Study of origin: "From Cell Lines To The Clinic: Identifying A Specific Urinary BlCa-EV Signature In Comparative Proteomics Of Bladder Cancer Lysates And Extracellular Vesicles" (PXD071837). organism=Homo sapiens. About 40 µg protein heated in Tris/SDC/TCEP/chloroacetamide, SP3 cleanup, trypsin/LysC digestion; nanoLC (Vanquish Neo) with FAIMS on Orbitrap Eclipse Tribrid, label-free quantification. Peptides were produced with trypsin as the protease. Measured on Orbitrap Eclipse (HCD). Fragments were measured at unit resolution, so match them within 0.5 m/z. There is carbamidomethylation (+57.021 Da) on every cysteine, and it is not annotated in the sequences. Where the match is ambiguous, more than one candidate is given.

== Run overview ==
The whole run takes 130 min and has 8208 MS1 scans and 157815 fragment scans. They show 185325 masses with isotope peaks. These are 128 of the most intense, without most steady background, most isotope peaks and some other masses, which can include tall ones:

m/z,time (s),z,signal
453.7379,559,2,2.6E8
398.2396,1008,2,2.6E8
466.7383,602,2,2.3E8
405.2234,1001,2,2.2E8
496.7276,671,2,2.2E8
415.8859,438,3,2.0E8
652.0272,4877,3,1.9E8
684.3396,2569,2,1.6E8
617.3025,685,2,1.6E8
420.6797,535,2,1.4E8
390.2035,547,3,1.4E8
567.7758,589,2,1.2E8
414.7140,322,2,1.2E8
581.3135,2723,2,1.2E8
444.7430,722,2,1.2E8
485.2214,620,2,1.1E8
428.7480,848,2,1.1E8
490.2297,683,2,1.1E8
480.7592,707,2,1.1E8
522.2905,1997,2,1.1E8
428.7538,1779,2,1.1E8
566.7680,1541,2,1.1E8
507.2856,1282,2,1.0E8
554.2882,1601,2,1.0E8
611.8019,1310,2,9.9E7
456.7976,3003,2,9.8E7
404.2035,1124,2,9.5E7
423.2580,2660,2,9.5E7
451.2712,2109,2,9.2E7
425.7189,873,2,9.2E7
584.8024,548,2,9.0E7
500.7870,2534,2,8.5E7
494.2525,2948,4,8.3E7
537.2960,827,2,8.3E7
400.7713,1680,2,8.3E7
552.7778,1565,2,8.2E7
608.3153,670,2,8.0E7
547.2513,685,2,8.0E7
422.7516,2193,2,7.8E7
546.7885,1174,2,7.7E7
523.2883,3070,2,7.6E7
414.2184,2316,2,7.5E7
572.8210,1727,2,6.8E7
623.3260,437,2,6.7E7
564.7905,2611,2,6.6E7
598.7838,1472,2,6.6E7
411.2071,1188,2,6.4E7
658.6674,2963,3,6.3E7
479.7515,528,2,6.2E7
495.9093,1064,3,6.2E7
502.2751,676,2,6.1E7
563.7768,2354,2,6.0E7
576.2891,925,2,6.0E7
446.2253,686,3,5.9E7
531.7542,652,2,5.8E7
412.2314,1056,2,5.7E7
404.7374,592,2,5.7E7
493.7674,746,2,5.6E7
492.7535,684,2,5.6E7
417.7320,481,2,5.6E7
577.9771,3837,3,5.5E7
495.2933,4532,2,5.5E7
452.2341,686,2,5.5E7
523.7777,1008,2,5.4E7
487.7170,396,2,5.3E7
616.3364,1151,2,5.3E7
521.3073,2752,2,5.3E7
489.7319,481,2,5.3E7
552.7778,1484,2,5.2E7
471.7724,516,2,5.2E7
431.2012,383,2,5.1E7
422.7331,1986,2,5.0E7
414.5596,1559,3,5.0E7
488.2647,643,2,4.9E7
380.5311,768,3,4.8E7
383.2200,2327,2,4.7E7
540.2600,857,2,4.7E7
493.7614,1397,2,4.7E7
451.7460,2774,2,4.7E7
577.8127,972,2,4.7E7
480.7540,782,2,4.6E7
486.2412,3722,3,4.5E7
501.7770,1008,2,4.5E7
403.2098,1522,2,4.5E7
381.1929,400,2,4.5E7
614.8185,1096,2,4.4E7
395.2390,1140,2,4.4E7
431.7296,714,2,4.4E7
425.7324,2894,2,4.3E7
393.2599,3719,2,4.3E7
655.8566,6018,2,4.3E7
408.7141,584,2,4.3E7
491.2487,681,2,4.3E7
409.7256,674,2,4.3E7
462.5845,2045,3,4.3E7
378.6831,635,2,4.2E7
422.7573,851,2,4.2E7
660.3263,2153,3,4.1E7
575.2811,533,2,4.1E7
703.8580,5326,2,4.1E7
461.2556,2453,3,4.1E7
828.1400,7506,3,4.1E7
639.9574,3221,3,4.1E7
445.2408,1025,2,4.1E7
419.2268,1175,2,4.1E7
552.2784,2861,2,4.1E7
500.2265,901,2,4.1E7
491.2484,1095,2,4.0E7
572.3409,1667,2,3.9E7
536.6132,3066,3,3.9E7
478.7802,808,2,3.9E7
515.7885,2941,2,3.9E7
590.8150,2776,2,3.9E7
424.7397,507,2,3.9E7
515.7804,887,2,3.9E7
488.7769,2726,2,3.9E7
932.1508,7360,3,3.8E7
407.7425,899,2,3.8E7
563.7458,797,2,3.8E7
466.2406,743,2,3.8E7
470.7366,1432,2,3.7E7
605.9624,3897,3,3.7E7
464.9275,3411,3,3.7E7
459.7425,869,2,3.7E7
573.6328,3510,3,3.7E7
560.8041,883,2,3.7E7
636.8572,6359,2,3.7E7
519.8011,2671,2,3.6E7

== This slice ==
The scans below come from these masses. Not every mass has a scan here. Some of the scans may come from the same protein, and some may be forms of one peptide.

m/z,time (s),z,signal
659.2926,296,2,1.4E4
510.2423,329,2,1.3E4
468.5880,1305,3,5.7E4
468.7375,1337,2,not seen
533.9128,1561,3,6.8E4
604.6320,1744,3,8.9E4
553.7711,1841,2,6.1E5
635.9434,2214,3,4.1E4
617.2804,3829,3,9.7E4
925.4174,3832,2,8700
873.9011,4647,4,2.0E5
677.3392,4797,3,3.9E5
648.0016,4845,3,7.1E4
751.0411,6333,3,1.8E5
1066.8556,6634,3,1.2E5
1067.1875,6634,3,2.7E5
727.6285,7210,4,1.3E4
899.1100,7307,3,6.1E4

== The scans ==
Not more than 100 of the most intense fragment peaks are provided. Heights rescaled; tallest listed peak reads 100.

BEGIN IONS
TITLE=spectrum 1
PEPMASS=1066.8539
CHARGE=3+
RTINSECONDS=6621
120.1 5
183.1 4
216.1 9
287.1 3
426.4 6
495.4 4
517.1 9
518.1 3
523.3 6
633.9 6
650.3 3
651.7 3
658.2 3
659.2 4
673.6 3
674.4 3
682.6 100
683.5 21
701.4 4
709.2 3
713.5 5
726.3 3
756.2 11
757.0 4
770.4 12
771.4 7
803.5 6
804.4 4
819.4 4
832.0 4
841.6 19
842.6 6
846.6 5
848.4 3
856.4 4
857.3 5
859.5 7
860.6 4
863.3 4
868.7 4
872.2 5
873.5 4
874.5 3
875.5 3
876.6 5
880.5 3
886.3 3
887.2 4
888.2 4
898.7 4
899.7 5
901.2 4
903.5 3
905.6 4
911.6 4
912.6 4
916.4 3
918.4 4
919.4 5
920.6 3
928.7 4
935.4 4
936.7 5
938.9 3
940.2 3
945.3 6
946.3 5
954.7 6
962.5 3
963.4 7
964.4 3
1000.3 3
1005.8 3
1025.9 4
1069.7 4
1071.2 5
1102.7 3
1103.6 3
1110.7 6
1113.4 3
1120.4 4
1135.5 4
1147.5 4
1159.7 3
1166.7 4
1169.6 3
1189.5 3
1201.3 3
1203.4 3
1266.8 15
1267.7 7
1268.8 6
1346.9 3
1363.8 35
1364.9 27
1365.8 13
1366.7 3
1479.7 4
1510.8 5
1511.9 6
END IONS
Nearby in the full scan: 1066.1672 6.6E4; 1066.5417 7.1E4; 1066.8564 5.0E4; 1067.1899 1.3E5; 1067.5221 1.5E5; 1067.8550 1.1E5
Peptide call: NTAPAGYQCPSCNGPIFPPTNLAGPVASALR, 99%
From: Zinc finger protein-like 1 (ZFPL1, O95159)
Annotated peaks: 682.6: y14++, 1363.8: y14+, 1364.9: y14+ 13C, 841.6: y9+, 1266.8: y13+, 770.4: y8+, 756.2: y15++, 216.1: b2+, 963.4: b9+, 771.4: y8+ 13C, 1267.7: y13+ 13C, 842.6: y9+ 13C, 954.7: y10+, 120.1: immonium F, 1510.8: y15+, 936.7: y10-H2O+, 713.5: y7+, 1147.5: b11+, 964.4: b9+ 13C, 287.1: b3+

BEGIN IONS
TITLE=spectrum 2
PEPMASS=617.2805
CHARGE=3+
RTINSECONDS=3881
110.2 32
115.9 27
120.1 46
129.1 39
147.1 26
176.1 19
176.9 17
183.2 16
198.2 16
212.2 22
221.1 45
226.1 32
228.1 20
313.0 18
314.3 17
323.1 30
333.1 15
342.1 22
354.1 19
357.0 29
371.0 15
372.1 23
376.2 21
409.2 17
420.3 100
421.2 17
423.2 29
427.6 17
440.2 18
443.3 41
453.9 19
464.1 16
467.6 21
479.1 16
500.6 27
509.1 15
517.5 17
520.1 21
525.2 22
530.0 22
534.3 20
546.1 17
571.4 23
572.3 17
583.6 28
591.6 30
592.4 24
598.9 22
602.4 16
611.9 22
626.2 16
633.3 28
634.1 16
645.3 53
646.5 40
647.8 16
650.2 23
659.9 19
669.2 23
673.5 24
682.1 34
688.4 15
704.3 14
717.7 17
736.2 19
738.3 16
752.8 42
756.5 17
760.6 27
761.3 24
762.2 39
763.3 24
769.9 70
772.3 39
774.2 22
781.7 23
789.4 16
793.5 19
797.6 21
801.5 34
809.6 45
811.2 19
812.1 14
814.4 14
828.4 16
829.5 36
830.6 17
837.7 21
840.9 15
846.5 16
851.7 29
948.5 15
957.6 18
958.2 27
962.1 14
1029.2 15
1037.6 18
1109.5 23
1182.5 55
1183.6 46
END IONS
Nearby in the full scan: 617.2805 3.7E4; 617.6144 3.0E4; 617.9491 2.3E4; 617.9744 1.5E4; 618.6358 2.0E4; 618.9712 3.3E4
Peptide call: FTPPPQPQQCMEFDK, 99%
From: Inactive tyrosine-protein kinase 7 (PTK7, Q13308)
Annotated peaks: 1182.5: y9+, 1183.6: y9+ 13C, 120.1: immonium F, 221.1: a2+, 752.8: y12++, 443.3: b4+, 129.1: y1-H2O+, 829.5: y6+, 801.5: y13++, 591.6: b10++, 147.1: y1+, 669.2: y5+, 957.6: y7+, 830.6: y6+ 13C, 409.2: y3+, 704.3: y11++

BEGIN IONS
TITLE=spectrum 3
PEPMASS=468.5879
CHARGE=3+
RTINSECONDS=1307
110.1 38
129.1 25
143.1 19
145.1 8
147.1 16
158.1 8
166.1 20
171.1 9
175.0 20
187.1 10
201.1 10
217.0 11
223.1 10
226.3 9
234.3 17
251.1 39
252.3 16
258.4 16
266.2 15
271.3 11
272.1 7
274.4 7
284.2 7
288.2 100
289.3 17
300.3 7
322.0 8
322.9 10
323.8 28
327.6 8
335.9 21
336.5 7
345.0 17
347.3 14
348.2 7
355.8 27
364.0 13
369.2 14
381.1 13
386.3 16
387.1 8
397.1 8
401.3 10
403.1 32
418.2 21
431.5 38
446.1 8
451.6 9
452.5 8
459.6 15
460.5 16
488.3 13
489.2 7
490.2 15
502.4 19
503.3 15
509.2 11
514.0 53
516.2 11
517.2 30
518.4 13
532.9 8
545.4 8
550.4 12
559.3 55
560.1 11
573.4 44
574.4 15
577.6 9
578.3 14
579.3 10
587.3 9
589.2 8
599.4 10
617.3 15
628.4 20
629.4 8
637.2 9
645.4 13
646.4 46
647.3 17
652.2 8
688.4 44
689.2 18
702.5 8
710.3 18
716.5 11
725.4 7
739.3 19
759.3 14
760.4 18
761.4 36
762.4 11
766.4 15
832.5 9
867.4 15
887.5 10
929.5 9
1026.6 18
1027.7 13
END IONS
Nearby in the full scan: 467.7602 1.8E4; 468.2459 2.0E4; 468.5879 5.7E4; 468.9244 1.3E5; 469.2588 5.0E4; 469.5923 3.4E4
Peptide call: TREETAAQVASLK, 98%
From: Polycystin-2 (PKD2, Q13563)
Annotated peaks: 688.4: b6+, 517.2: y5+, 418.2: y4+, 689.2: b6+ 13C, 345.0: b6++, 147.1: y1+, 617.3: b5+, 369.2: b3-H2O+, 759.3: b7+, 347.3: y3+, 645.4: y6+, 518.4: y5+ 13C, 516.2: b4+, 509.2: y10++, 716.5: y7+, 887.5: b8+, 589.2: a5+, 652.2: y12++

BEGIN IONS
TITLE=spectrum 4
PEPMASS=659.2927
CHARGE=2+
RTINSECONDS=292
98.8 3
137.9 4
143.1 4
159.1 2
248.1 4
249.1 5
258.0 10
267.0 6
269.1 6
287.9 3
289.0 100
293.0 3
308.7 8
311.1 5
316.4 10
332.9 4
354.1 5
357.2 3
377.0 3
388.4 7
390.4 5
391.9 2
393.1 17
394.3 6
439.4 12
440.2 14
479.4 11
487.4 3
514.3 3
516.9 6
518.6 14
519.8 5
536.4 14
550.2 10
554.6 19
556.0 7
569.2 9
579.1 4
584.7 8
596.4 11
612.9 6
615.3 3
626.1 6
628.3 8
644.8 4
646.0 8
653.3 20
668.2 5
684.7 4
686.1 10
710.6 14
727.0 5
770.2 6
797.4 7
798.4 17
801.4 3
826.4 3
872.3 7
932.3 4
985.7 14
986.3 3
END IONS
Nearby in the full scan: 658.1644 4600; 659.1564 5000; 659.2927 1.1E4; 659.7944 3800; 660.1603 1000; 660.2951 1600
Peptide call: GSTSSTSGSSGSSTK, 90%
From: SAFB-like transcription modulator (SLTM, Q9NWH9)
Annotated peaks: 653.3: y7+, 985.7: y11+, 710.6: y8+, 479.4: y5+, 797.4: y9+

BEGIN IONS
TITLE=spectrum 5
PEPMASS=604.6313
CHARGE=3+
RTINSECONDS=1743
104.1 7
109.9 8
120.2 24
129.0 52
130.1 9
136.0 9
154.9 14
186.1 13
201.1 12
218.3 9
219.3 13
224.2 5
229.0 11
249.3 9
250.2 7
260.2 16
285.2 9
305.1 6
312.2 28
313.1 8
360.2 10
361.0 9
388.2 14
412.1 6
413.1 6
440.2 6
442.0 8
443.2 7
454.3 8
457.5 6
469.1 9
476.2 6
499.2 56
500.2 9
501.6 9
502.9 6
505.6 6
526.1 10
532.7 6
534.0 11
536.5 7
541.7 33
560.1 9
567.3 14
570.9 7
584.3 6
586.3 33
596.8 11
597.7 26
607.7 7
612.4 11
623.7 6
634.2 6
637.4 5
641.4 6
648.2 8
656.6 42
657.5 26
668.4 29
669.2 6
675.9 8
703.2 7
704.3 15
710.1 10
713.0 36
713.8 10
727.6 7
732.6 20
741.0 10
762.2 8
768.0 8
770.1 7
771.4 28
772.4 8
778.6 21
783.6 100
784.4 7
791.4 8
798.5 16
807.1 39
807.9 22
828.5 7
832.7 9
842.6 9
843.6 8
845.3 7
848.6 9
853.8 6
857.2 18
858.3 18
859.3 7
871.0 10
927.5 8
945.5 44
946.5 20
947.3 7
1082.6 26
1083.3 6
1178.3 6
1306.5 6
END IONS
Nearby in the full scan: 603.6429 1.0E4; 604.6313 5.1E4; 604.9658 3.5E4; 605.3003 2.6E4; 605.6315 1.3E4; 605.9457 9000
Peptide call: AGAGMITQHSSNASPINR, 99%
From: SAFB-like transcription modulator (SLTM, Q9NWH9)
Annotated peaks: 499.2: y4+, 129.0: b2+, 945.5: y9+, 656.6: y12++, 807.1: y15++, 713.0: y13++, 541.7: y10++, 586.3: y5+, 771.4: y7+, 1082.6: y10+, 778.6: y14++, 946.5: y9+ 13C, 388.2: b5+, 596.8: y11-H2O++, 871.0: y17++, 360.2: a5+, 842.6: y16++, 500.2: y4+ 13C, 927.5: y9-H2O+, 772.4: y7+ 13C, 104.1: immonium M, 584.3: b7-H2O+

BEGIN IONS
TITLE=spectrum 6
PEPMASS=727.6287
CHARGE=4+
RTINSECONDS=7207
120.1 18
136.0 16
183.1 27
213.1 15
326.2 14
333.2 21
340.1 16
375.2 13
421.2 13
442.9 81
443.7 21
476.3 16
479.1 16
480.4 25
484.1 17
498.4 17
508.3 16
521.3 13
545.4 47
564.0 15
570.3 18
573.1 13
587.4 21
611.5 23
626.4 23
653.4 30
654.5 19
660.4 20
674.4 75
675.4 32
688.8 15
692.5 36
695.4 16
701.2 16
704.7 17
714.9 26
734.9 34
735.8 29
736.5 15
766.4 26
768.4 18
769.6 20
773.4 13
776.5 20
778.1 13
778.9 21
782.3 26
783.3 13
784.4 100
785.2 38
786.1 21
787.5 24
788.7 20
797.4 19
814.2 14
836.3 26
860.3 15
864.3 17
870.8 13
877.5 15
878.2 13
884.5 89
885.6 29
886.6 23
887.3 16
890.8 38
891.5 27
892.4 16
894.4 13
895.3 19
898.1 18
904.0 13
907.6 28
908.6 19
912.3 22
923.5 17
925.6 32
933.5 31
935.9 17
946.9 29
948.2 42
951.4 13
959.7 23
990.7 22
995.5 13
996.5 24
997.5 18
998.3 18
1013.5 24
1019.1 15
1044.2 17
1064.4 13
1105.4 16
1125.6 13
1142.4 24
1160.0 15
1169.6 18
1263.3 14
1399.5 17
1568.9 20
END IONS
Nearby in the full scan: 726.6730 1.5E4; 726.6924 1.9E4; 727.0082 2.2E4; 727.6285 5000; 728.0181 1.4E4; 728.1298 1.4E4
Peptide call: ILDGHFVSPMAHYVPDIMPIESVIAR, 99%
From: Protein ABHD18 (ABHD18, Q0P651)
Annotated peaks: 784.4: b14++, 884.5: y8+, 442.9: y8++, 674.4: y6+, 545.4: y5+, 890.8: b16++, 734.9: b13++, 675.4: y6+ 13C, 653.4: b12++, 946.9: b17++, 885.6: y8+ 13C, 782.3: b7+, 787.5: y7+, 120.1: immonium F, 136.0: immonium Y, 508.3: y9++ or a5+, 783.3: b7+ 13C, 870.8: y15++

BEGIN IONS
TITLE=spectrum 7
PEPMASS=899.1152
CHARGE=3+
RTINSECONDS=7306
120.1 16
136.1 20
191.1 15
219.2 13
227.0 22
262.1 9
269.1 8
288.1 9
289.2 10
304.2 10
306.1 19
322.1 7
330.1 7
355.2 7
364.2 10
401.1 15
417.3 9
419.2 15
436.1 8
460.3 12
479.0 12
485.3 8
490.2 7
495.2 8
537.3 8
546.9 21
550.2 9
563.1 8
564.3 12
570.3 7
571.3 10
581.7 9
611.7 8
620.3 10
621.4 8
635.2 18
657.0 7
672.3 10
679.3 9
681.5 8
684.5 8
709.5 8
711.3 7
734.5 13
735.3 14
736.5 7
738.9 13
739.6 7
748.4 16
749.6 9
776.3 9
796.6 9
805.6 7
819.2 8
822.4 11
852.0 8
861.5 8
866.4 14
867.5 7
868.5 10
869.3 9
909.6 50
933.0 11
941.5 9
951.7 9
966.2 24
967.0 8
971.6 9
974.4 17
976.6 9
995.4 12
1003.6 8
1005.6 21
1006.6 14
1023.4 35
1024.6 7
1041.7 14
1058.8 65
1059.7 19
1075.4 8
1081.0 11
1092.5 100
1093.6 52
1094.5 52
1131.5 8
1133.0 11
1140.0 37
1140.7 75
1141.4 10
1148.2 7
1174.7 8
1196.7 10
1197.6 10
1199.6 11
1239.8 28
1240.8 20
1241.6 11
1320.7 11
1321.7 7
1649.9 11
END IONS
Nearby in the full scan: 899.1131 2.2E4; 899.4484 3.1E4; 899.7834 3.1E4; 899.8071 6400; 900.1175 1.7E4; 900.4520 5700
Peptide call: LGLATGPVLFACQQFPEMNAMIMR, 99%
From: All trans-polyprenyl-diphosphate synthase PDSS1 (PDSS1, Q5T2R2)
Annotated peaks: 1092.5: y9+, 1093.6: y9+ 13C, 546.9: y9++, 306.1: y2+, 120.1: immonium F, 748.4: y12++, 419.2: y3+, 735.3: y6+, 866.4: y7+, 995.4: y8+, 822.4: b9+, 620.3: y10++, 289.2: y2-NH3+, 550.2: y4+, 288.1: y2-H2O+, 941.5: a10+, 684.5: y11++, 1075.4: y9-NH3+, 681.5: a8+, 709.5: b8+, 867.5: y7+ 13C, 355.2: b4+

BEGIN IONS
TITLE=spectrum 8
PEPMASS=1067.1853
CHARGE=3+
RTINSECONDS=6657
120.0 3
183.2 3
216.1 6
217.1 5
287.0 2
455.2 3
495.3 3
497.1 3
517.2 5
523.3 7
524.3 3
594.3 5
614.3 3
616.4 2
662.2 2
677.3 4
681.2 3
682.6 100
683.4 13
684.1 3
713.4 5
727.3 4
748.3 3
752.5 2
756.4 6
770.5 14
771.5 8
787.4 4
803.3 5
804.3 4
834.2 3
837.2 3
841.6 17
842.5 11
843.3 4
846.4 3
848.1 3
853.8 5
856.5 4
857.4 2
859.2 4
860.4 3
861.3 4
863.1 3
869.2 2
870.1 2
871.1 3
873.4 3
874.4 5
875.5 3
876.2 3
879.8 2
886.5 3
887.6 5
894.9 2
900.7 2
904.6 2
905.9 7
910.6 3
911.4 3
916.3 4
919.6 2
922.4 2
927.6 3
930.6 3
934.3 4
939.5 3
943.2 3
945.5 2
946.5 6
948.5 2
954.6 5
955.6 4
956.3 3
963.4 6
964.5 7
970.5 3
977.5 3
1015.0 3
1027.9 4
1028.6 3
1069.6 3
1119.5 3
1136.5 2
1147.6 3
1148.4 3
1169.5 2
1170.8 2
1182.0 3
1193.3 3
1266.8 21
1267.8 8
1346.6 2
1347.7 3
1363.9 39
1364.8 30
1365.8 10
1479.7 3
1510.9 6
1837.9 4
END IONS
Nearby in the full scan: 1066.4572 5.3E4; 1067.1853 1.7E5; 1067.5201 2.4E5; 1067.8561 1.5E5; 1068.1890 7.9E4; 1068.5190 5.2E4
Against scan 1, the neutral mass is about 0.99 Da heavier. The peaks in common include that scan's y7+, y8+, y9+, y10+, y13+, y14+, y14++ and y15+.
Peptide call: NTAPAGYQCPSCN(deam)GPIFPPTNLAGPVASALR, 65% / NTAPAGYQCPSCNGPIFPPTN(deam)LAGPVASALR, 30%
From: Zinc finger protein-like 1 (ZFPL1, O95159)
Annotated peaks (best match): 682.6: y14++, 1363.9: y14+, 1364.8: y14+ 13C, 1266.8: y13+, 841.6: y9+, 770.5: y8+, 842.5: y9+ 13C, 1267.8: y13+ 13C, 771.5: y8+ 13C, 1510.9: y15+, 963.4: b9+, 216.1: b2+, 954.6: y10+, 713.4: y7+, 955.6: y10+ 13C, 1479.7: b14+, 495.3: b6-NH3+, 1147.6: b11+, 455.2: b5+, 945.5: b9-H2O+, 616.4: y6+, 752.5: y8-H2O+

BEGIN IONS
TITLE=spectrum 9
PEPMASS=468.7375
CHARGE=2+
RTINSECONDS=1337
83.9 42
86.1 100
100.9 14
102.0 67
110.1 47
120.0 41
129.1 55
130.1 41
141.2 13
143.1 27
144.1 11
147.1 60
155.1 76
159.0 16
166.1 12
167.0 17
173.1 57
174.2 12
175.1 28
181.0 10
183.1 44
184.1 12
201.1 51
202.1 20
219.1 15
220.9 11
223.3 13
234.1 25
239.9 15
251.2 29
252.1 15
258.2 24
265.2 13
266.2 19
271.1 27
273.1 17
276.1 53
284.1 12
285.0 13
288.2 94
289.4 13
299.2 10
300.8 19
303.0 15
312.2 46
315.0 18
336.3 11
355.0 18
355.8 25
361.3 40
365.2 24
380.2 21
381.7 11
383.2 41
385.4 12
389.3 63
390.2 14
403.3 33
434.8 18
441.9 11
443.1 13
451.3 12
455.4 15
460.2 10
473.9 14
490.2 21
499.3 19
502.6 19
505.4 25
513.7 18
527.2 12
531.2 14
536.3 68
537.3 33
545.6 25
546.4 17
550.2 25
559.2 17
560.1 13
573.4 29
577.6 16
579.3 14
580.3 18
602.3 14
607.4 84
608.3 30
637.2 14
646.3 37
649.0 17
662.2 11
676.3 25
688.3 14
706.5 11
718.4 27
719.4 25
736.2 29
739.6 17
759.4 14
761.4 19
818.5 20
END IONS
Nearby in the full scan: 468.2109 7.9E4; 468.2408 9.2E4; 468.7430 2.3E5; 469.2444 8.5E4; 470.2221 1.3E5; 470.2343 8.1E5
Peptide call: EAEAFLEK, 99%
From: Matrix metalloproteinase-28 (MMP28, Q9H239)
Annotated peaks: 86.1: immonium L/I, 607.4: y5+, 536.3: y4+, 102.0: a1+, 389.3: y3+, 147.1: y1+, 173.1: a2+, 129.1: y1-H2O+, 276.1: y2+, 201.1: b2+, 312.2: b3-H2O+, 183.1: b2-H2O+, 120.0: immonium F, 383.2: b4-H2O+, 608.3: y5+ 13C, 718.4: y6-H2O+, 258.2: y2-H2O+, 390.2: y3+ 13C

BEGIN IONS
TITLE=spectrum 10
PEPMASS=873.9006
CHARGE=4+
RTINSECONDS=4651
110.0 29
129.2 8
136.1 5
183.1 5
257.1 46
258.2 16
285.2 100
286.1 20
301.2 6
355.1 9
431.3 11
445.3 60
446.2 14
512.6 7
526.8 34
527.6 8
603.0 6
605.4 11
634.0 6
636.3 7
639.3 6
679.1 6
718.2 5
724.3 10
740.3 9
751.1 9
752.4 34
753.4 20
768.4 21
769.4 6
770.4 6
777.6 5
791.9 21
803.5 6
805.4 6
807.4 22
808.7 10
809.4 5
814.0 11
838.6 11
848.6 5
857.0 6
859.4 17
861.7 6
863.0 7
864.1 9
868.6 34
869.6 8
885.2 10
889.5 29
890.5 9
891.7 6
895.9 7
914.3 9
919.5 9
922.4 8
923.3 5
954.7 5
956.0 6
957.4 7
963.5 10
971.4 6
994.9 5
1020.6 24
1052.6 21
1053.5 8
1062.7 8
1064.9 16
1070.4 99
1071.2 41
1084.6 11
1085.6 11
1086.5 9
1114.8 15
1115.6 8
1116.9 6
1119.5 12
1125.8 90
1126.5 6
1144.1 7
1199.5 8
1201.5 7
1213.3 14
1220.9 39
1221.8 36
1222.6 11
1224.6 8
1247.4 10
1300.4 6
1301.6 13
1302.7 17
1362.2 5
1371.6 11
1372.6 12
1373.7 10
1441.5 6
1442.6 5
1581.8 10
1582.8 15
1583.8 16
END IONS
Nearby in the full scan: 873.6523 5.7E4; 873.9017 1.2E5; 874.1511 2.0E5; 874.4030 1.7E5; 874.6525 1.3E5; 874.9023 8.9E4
Peptide call: HFPEAGIHYPDSTTGDGKPLATDYN(deam)GNCSLEK, 95%
From: NADH dehydrogenase [ubiquinone] 1 alpha subcomplex subunit 10, mitochondrial (NDUFA10, O95299)
Annotated peaks: 285.2: b2+, 1070.4: y30+++, 445.3: b8++, 257.1: a2+, 1220.9: y23++, 526.8: b9++, 752.4: b7+, 889.5: b8+, 110.0: immonium H, 807.4: y7+, 791.9: y14++, 1052.6: b9+, 753.4: b7+ 13C, 1302.7: y24++, 1582.8: y14+ or a15+, 1114.8: y21++, 1301.6: y11+, 1119.5: y31+++, 890.5: b8+ 13C, 922.4: y8+, 1062.7: y20-H2O++, 129.2: y1-H2O+, 1053.5: b9+ 13C, 636.3: y5+, 639.3: b6+, 956.0: b18++, 136.1: immonium Y, 777.6: b14++, 923.3: y8+ 13C, 1362.2: y25-H2O++

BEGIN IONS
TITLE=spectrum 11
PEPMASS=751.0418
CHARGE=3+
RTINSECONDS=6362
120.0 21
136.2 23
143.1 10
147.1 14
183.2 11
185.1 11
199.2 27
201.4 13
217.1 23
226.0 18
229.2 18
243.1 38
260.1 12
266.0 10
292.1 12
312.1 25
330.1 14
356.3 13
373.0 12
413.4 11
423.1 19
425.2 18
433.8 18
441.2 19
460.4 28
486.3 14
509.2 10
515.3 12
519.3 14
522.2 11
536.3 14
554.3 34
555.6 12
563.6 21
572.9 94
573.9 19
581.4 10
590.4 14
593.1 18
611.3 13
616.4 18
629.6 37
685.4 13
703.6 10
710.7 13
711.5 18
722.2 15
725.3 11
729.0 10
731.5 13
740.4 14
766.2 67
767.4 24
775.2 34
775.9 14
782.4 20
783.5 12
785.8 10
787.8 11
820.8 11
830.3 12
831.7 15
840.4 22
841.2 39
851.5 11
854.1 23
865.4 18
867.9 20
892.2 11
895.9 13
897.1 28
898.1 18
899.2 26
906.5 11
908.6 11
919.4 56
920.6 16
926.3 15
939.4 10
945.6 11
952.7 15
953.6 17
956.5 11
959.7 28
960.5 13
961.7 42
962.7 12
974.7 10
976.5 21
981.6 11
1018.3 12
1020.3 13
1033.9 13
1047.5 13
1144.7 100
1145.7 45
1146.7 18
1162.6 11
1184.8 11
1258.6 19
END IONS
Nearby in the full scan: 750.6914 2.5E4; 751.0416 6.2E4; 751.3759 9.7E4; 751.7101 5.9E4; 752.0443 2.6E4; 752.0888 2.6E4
Peptide call: ESLELMQYLPQHTIETYR, 99%
From: Tumor protein 63 (TP63, Q9H3D4)
Annotated peaks: 1144.7: y9+, 572.9: y9++, 919.4: y7+, 1145.7: y9+ 13C, 961.7: y15++, 629.6: y10++, 775.2: y12++, 554.3: b9++, 897.1: y14++, 136.2: immonium Y, 217.1: b2+, 840.4: y13++, 976.5: b8-H2O+, 782.4: y6+, 441.2: b4-H2O+, 920.6: y7+ 13C, 330.1: b3+, 1047.5: y8+, 1018.3: y16++, 783.5: y6+ 13C, 785.8: b13++

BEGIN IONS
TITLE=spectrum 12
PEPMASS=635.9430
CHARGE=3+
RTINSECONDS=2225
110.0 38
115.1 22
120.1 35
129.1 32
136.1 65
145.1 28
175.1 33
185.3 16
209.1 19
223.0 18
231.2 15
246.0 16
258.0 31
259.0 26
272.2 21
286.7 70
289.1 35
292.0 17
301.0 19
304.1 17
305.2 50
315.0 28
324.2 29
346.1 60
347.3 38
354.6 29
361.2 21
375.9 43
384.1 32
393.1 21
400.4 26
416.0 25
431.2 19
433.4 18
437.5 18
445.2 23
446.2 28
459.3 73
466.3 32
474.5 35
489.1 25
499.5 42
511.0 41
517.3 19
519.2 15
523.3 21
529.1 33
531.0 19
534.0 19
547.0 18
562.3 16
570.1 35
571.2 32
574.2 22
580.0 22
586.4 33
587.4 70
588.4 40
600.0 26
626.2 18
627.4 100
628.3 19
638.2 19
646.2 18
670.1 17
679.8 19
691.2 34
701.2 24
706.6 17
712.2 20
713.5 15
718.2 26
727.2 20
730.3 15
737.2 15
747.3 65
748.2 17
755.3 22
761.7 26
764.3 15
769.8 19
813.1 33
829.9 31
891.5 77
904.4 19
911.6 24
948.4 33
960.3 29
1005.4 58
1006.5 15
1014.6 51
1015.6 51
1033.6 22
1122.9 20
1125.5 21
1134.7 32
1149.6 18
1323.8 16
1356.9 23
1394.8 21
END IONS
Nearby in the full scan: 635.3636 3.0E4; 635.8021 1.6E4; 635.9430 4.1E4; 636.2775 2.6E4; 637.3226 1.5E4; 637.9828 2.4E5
Peptide call: SSSASYGGGFGGGSCQLGGGR, 99%
From: Keratin, type I cytoskeletal 13 (KRT13, P13646) (or a close relative)
Annotated peaks: 891.5: y9+, 459.3: y5+, 587.4: y6+, 136.1: immonium Y, 747.3: y7+, 346.1: y4+, 1005.4: y11+, 1015.6: b12+, 289.1: y3+, 120.1: immonium F, 474.5: y10++, 948.4: y10+, 175.1: y1+, 446.2: y9++, 315.0: b4-H2O+, 145.1: y3++, 272.2: y3-NH3+, 748.2: y7+ 13C, 1323.8: y15+, 730.3: y7-NH3+, 1006.5: y11+ 13C

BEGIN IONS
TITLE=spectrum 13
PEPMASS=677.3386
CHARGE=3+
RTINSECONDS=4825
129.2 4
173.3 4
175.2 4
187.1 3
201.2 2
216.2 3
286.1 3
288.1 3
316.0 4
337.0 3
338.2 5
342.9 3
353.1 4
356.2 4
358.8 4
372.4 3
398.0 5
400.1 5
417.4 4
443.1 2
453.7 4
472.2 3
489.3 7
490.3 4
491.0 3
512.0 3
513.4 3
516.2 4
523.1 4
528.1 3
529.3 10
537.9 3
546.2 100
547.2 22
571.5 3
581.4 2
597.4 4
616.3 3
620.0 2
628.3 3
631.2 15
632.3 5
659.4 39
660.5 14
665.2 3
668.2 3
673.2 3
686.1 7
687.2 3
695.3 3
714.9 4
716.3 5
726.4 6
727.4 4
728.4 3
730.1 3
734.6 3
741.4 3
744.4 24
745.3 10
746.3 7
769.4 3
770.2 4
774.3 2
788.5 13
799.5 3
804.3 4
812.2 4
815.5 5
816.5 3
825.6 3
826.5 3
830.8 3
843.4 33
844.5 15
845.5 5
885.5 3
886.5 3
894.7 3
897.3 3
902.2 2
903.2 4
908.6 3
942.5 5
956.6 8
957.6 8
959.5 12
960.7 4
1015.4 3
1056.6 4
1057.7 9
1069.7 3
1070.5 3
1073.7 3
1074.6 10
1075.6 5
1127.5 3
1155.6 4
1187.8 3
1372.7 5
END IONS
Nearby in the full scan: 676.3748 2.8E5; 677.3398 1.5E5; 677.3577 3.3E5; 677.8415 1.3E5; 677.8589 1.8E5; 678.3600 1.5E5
Peptide call: SQHYDLVLNGN(deam)EIGGGSIR, 55% / SQHYDLVLN(deam)GNEIGGGSIR, 40%
From: Aspartate--tRNA ligase, mitochondrial (DARS2, Q6PI48)
Annotated peaks (best match): 546.2: y6+, 659.4: y7+, 843.4: b7+, 744.4: b6+, 547.2: y6+ 13C, 844.5: b7+ 13C, 631.2: b5+, 660.5: y7+ 13C, 788.5: y8+, 745.3: b6+ 13C, 1074.6: y11+, 529.3: y6-NH3+ or y11-NH3++, 956.6: b8+, 489.3: y5+, 632.3: b5+ 13C, 1075.6: y11+ 13C, 175.2: y1+, 353.1: b3+, 516.2: b4+, 537.9: y11++, 1070.5: b9+, 1127.5: b10+, 216.2: b2+

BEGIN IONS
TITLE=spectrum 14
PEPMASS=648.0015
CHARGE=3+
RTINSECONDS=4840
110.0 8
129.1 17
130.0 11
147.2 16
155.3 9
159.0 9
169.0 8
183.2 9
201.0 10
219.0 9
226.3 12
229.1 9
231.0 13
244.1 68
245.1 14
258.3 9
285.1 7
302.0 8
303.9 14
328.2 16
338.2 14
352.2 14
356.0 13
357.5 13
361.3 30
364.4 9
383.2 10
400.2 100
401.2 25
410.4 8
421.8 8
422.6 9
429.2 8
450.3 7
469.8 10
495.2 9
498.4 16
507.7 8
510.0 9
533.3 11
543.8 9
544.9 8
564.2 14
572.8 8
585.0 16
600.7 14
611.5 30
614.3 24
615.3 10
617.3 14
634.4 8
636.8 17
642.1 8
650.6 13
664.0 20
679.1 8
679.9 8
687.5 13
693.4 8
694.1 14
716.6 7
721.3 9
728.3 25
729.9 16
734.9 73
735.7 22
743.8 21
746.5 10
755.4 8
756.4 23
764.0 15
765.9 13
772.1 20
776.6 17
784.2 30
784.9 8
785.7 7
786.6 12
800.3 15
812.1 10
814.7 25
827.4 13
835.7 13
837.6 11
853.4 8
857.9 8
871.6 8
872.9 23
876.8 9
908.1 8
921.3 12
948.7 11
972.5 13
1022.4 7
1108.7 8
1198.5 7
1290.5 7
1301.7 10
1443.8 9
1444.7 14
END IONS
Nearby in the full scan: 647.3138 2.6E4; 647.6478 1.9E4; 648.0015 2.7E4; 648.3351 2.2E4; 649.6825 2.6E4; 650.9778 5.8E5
Peptide call: SAEKQAKNVDAIDDAAAPK, 99%
From: PDZ domain-containing protein 8 (PDZD8, Q8NEN9)
Annotated peaks: 734.9: b14-H2O++ or b14-NH3++, 244.1: y2+, 814.7: b16++, 129.1: y1-H2O+, 147.2: y1+, 800.3: y8+, 764.0: y15++, 600.7: y12++, 687.5: y7+, 226.3: y2-H2O+, 159.0: b2+, 871.6: y9+, 642.1: p-H2O+++, 429.2: b8++

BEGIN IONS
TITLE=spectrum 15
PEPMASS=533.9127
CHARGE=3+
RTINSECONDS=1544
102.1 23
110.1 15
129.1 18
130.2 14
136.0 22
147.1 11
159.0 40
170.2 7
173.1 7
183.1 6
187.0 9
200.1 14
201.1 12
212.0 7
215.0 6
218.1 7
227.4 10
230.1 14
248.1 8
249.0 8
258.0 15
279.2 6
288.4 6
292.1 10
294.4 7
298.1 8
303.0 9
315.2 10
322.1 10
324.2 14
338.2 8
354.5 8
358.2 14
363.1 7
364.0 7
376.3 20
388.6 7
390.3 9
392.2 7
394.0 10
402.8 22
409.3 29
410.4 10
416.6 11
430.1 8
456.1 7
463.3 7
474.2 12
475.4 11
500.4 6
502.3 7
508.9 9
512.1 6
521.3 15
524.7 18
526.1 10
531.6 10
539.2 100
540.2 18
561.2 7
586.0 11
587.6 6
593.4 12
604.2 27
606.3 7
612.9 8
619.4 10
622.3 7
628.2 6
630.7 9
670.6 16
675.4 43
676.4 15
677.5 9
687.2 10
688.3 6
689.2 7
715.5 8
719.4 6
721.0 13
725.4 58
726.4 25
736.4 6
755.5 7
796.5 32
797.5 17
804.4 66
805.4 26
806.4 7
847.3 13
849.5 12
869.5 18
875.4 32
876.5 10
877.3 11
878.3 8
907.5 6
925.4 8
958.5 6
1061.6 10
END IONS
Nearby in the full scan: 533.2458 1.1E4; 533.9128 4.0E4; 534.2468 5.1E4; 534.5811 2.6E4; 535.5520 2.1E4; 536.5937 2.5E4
Peptide call: CSRAEAEAWYQTK, 99%
From: Keratin, type II cytoskeletal 7 (KRT7, P08729) (or a close relative)
Annotated peaks: 539.2: y4+, 804.4: b7+, 725.4: y5+, 675.4: b6+, 159.0: immonium W, 796.5: y6+, 875.4: b8+, 805.4: b7+ 13C, 726.4: y5+ 13C, 402.8: b7++, 136.0: immonium Y, 376.3: y3+, 540.2: y4+ 13C, 129.1: y1-H2O+, 797.5: y6+ 13C, 676.4: b6+ 13C, 521.3: y4-H2O+, 230.1: b2-H2O+, 147.1: y1+, 876.5: b8+ 13C, 531.6: b9++, 1061.6: b9+, 248.1: b2+, 925.4: y7+, 338.2: b6++, 612.9: b10++, 463.3: y7++, 907.5: y7-H2O+

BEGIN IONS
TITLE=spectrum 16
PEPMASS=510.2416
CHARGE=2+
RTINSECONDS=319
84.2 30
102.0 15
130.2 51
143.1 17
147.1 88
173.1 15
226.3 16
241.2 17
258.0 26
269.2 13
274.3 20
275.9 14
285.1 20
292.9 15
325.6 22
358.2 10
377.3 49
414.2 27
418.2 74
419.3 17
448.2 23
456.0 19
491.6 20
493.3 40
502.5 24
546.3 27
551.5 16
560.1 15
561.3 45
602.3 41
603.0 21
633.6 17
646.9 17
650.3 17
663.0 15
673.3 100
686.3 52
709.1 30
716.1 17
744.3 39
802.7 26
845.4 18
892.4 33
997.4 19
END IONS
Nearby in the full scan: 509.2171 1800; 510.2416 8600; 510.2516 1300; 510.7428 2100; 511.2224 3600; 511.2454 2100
Peptide call: SNREDAAEK, 99%
From: E2F-associated phosphoprotein (EAPP, Q56P03)
Annotated peaks: 673.3: b6+, 147.1: y1+, 418.2: y4+, 602.3: b5+, 744.3: b7+, 419.3: y4+ 13C, 358.2: b3+

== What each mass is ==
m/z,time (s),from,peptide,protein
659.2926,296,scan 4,GSTSSTSGSSGSSTK,SLTM
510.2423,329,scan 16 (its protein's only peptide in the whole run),SNREDAAEK,EAPP (rests on one peptide)
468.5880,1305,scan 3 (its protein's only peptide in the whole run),TREETAAQVASLK,PKD2 (rests on one peptide)
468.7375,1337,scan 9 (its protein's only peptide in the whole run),EAEAFLEK,MMP28 (rests on one peptide)
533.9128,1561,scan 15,CSRAEAEAWYQTK,KRT7 (or a close relative)
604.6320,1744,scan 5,AGAGMITQHSSNASPINR,SLTM
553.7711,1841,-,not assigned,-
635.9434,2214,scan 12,SSSASYGGGFGGGSCQLGGGR,KRT13 (or a close relative)
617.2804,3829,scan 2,FTPPPQPQQCMEFDK,PTK7
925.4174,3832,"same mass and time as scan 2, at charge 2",FTPPPQPQQCMEFDK,PTK7
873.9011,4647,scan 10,HFPEAGIHYPDSTTGDGKPLATDYN(deam)GNCSLEK,NDUFA10
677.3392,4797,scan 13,SQHYDLVLNGN(deam)EIGGGSIR (site uncertain),DARS2
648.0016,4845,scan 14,SAEKQAKNVDAIDDAAAPK,PDZD8
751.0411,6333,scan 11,ESLELMQYLPQHTIETYR,TP63
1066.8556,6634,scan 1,NTAPAGYQCPSCNGPIFPPTNLAGPVASALR,ZFPL1
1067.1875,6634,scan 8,NTAPAGYQCPSCN(deam)GPIFPPTNLAGPVASALR (site uncertain),ZFPL1
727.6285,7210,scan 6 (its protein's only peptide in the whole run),ILDGHFVSPMAHYVPDIMPIESVIAR,ABHD18 (rests on one peptide)
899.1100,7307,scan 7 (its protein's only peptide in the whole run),LGLATGPVLFACQQFPEMNAMIMR,PDSS1 (rests on one peptide)

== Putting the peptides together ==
- Scans 4 and 5: 2 peptides of SAFB-like transcription modulator (SLTM, Q9NWH9). These scans cover residues 370-384 and 989-1006 of its 1034 residues.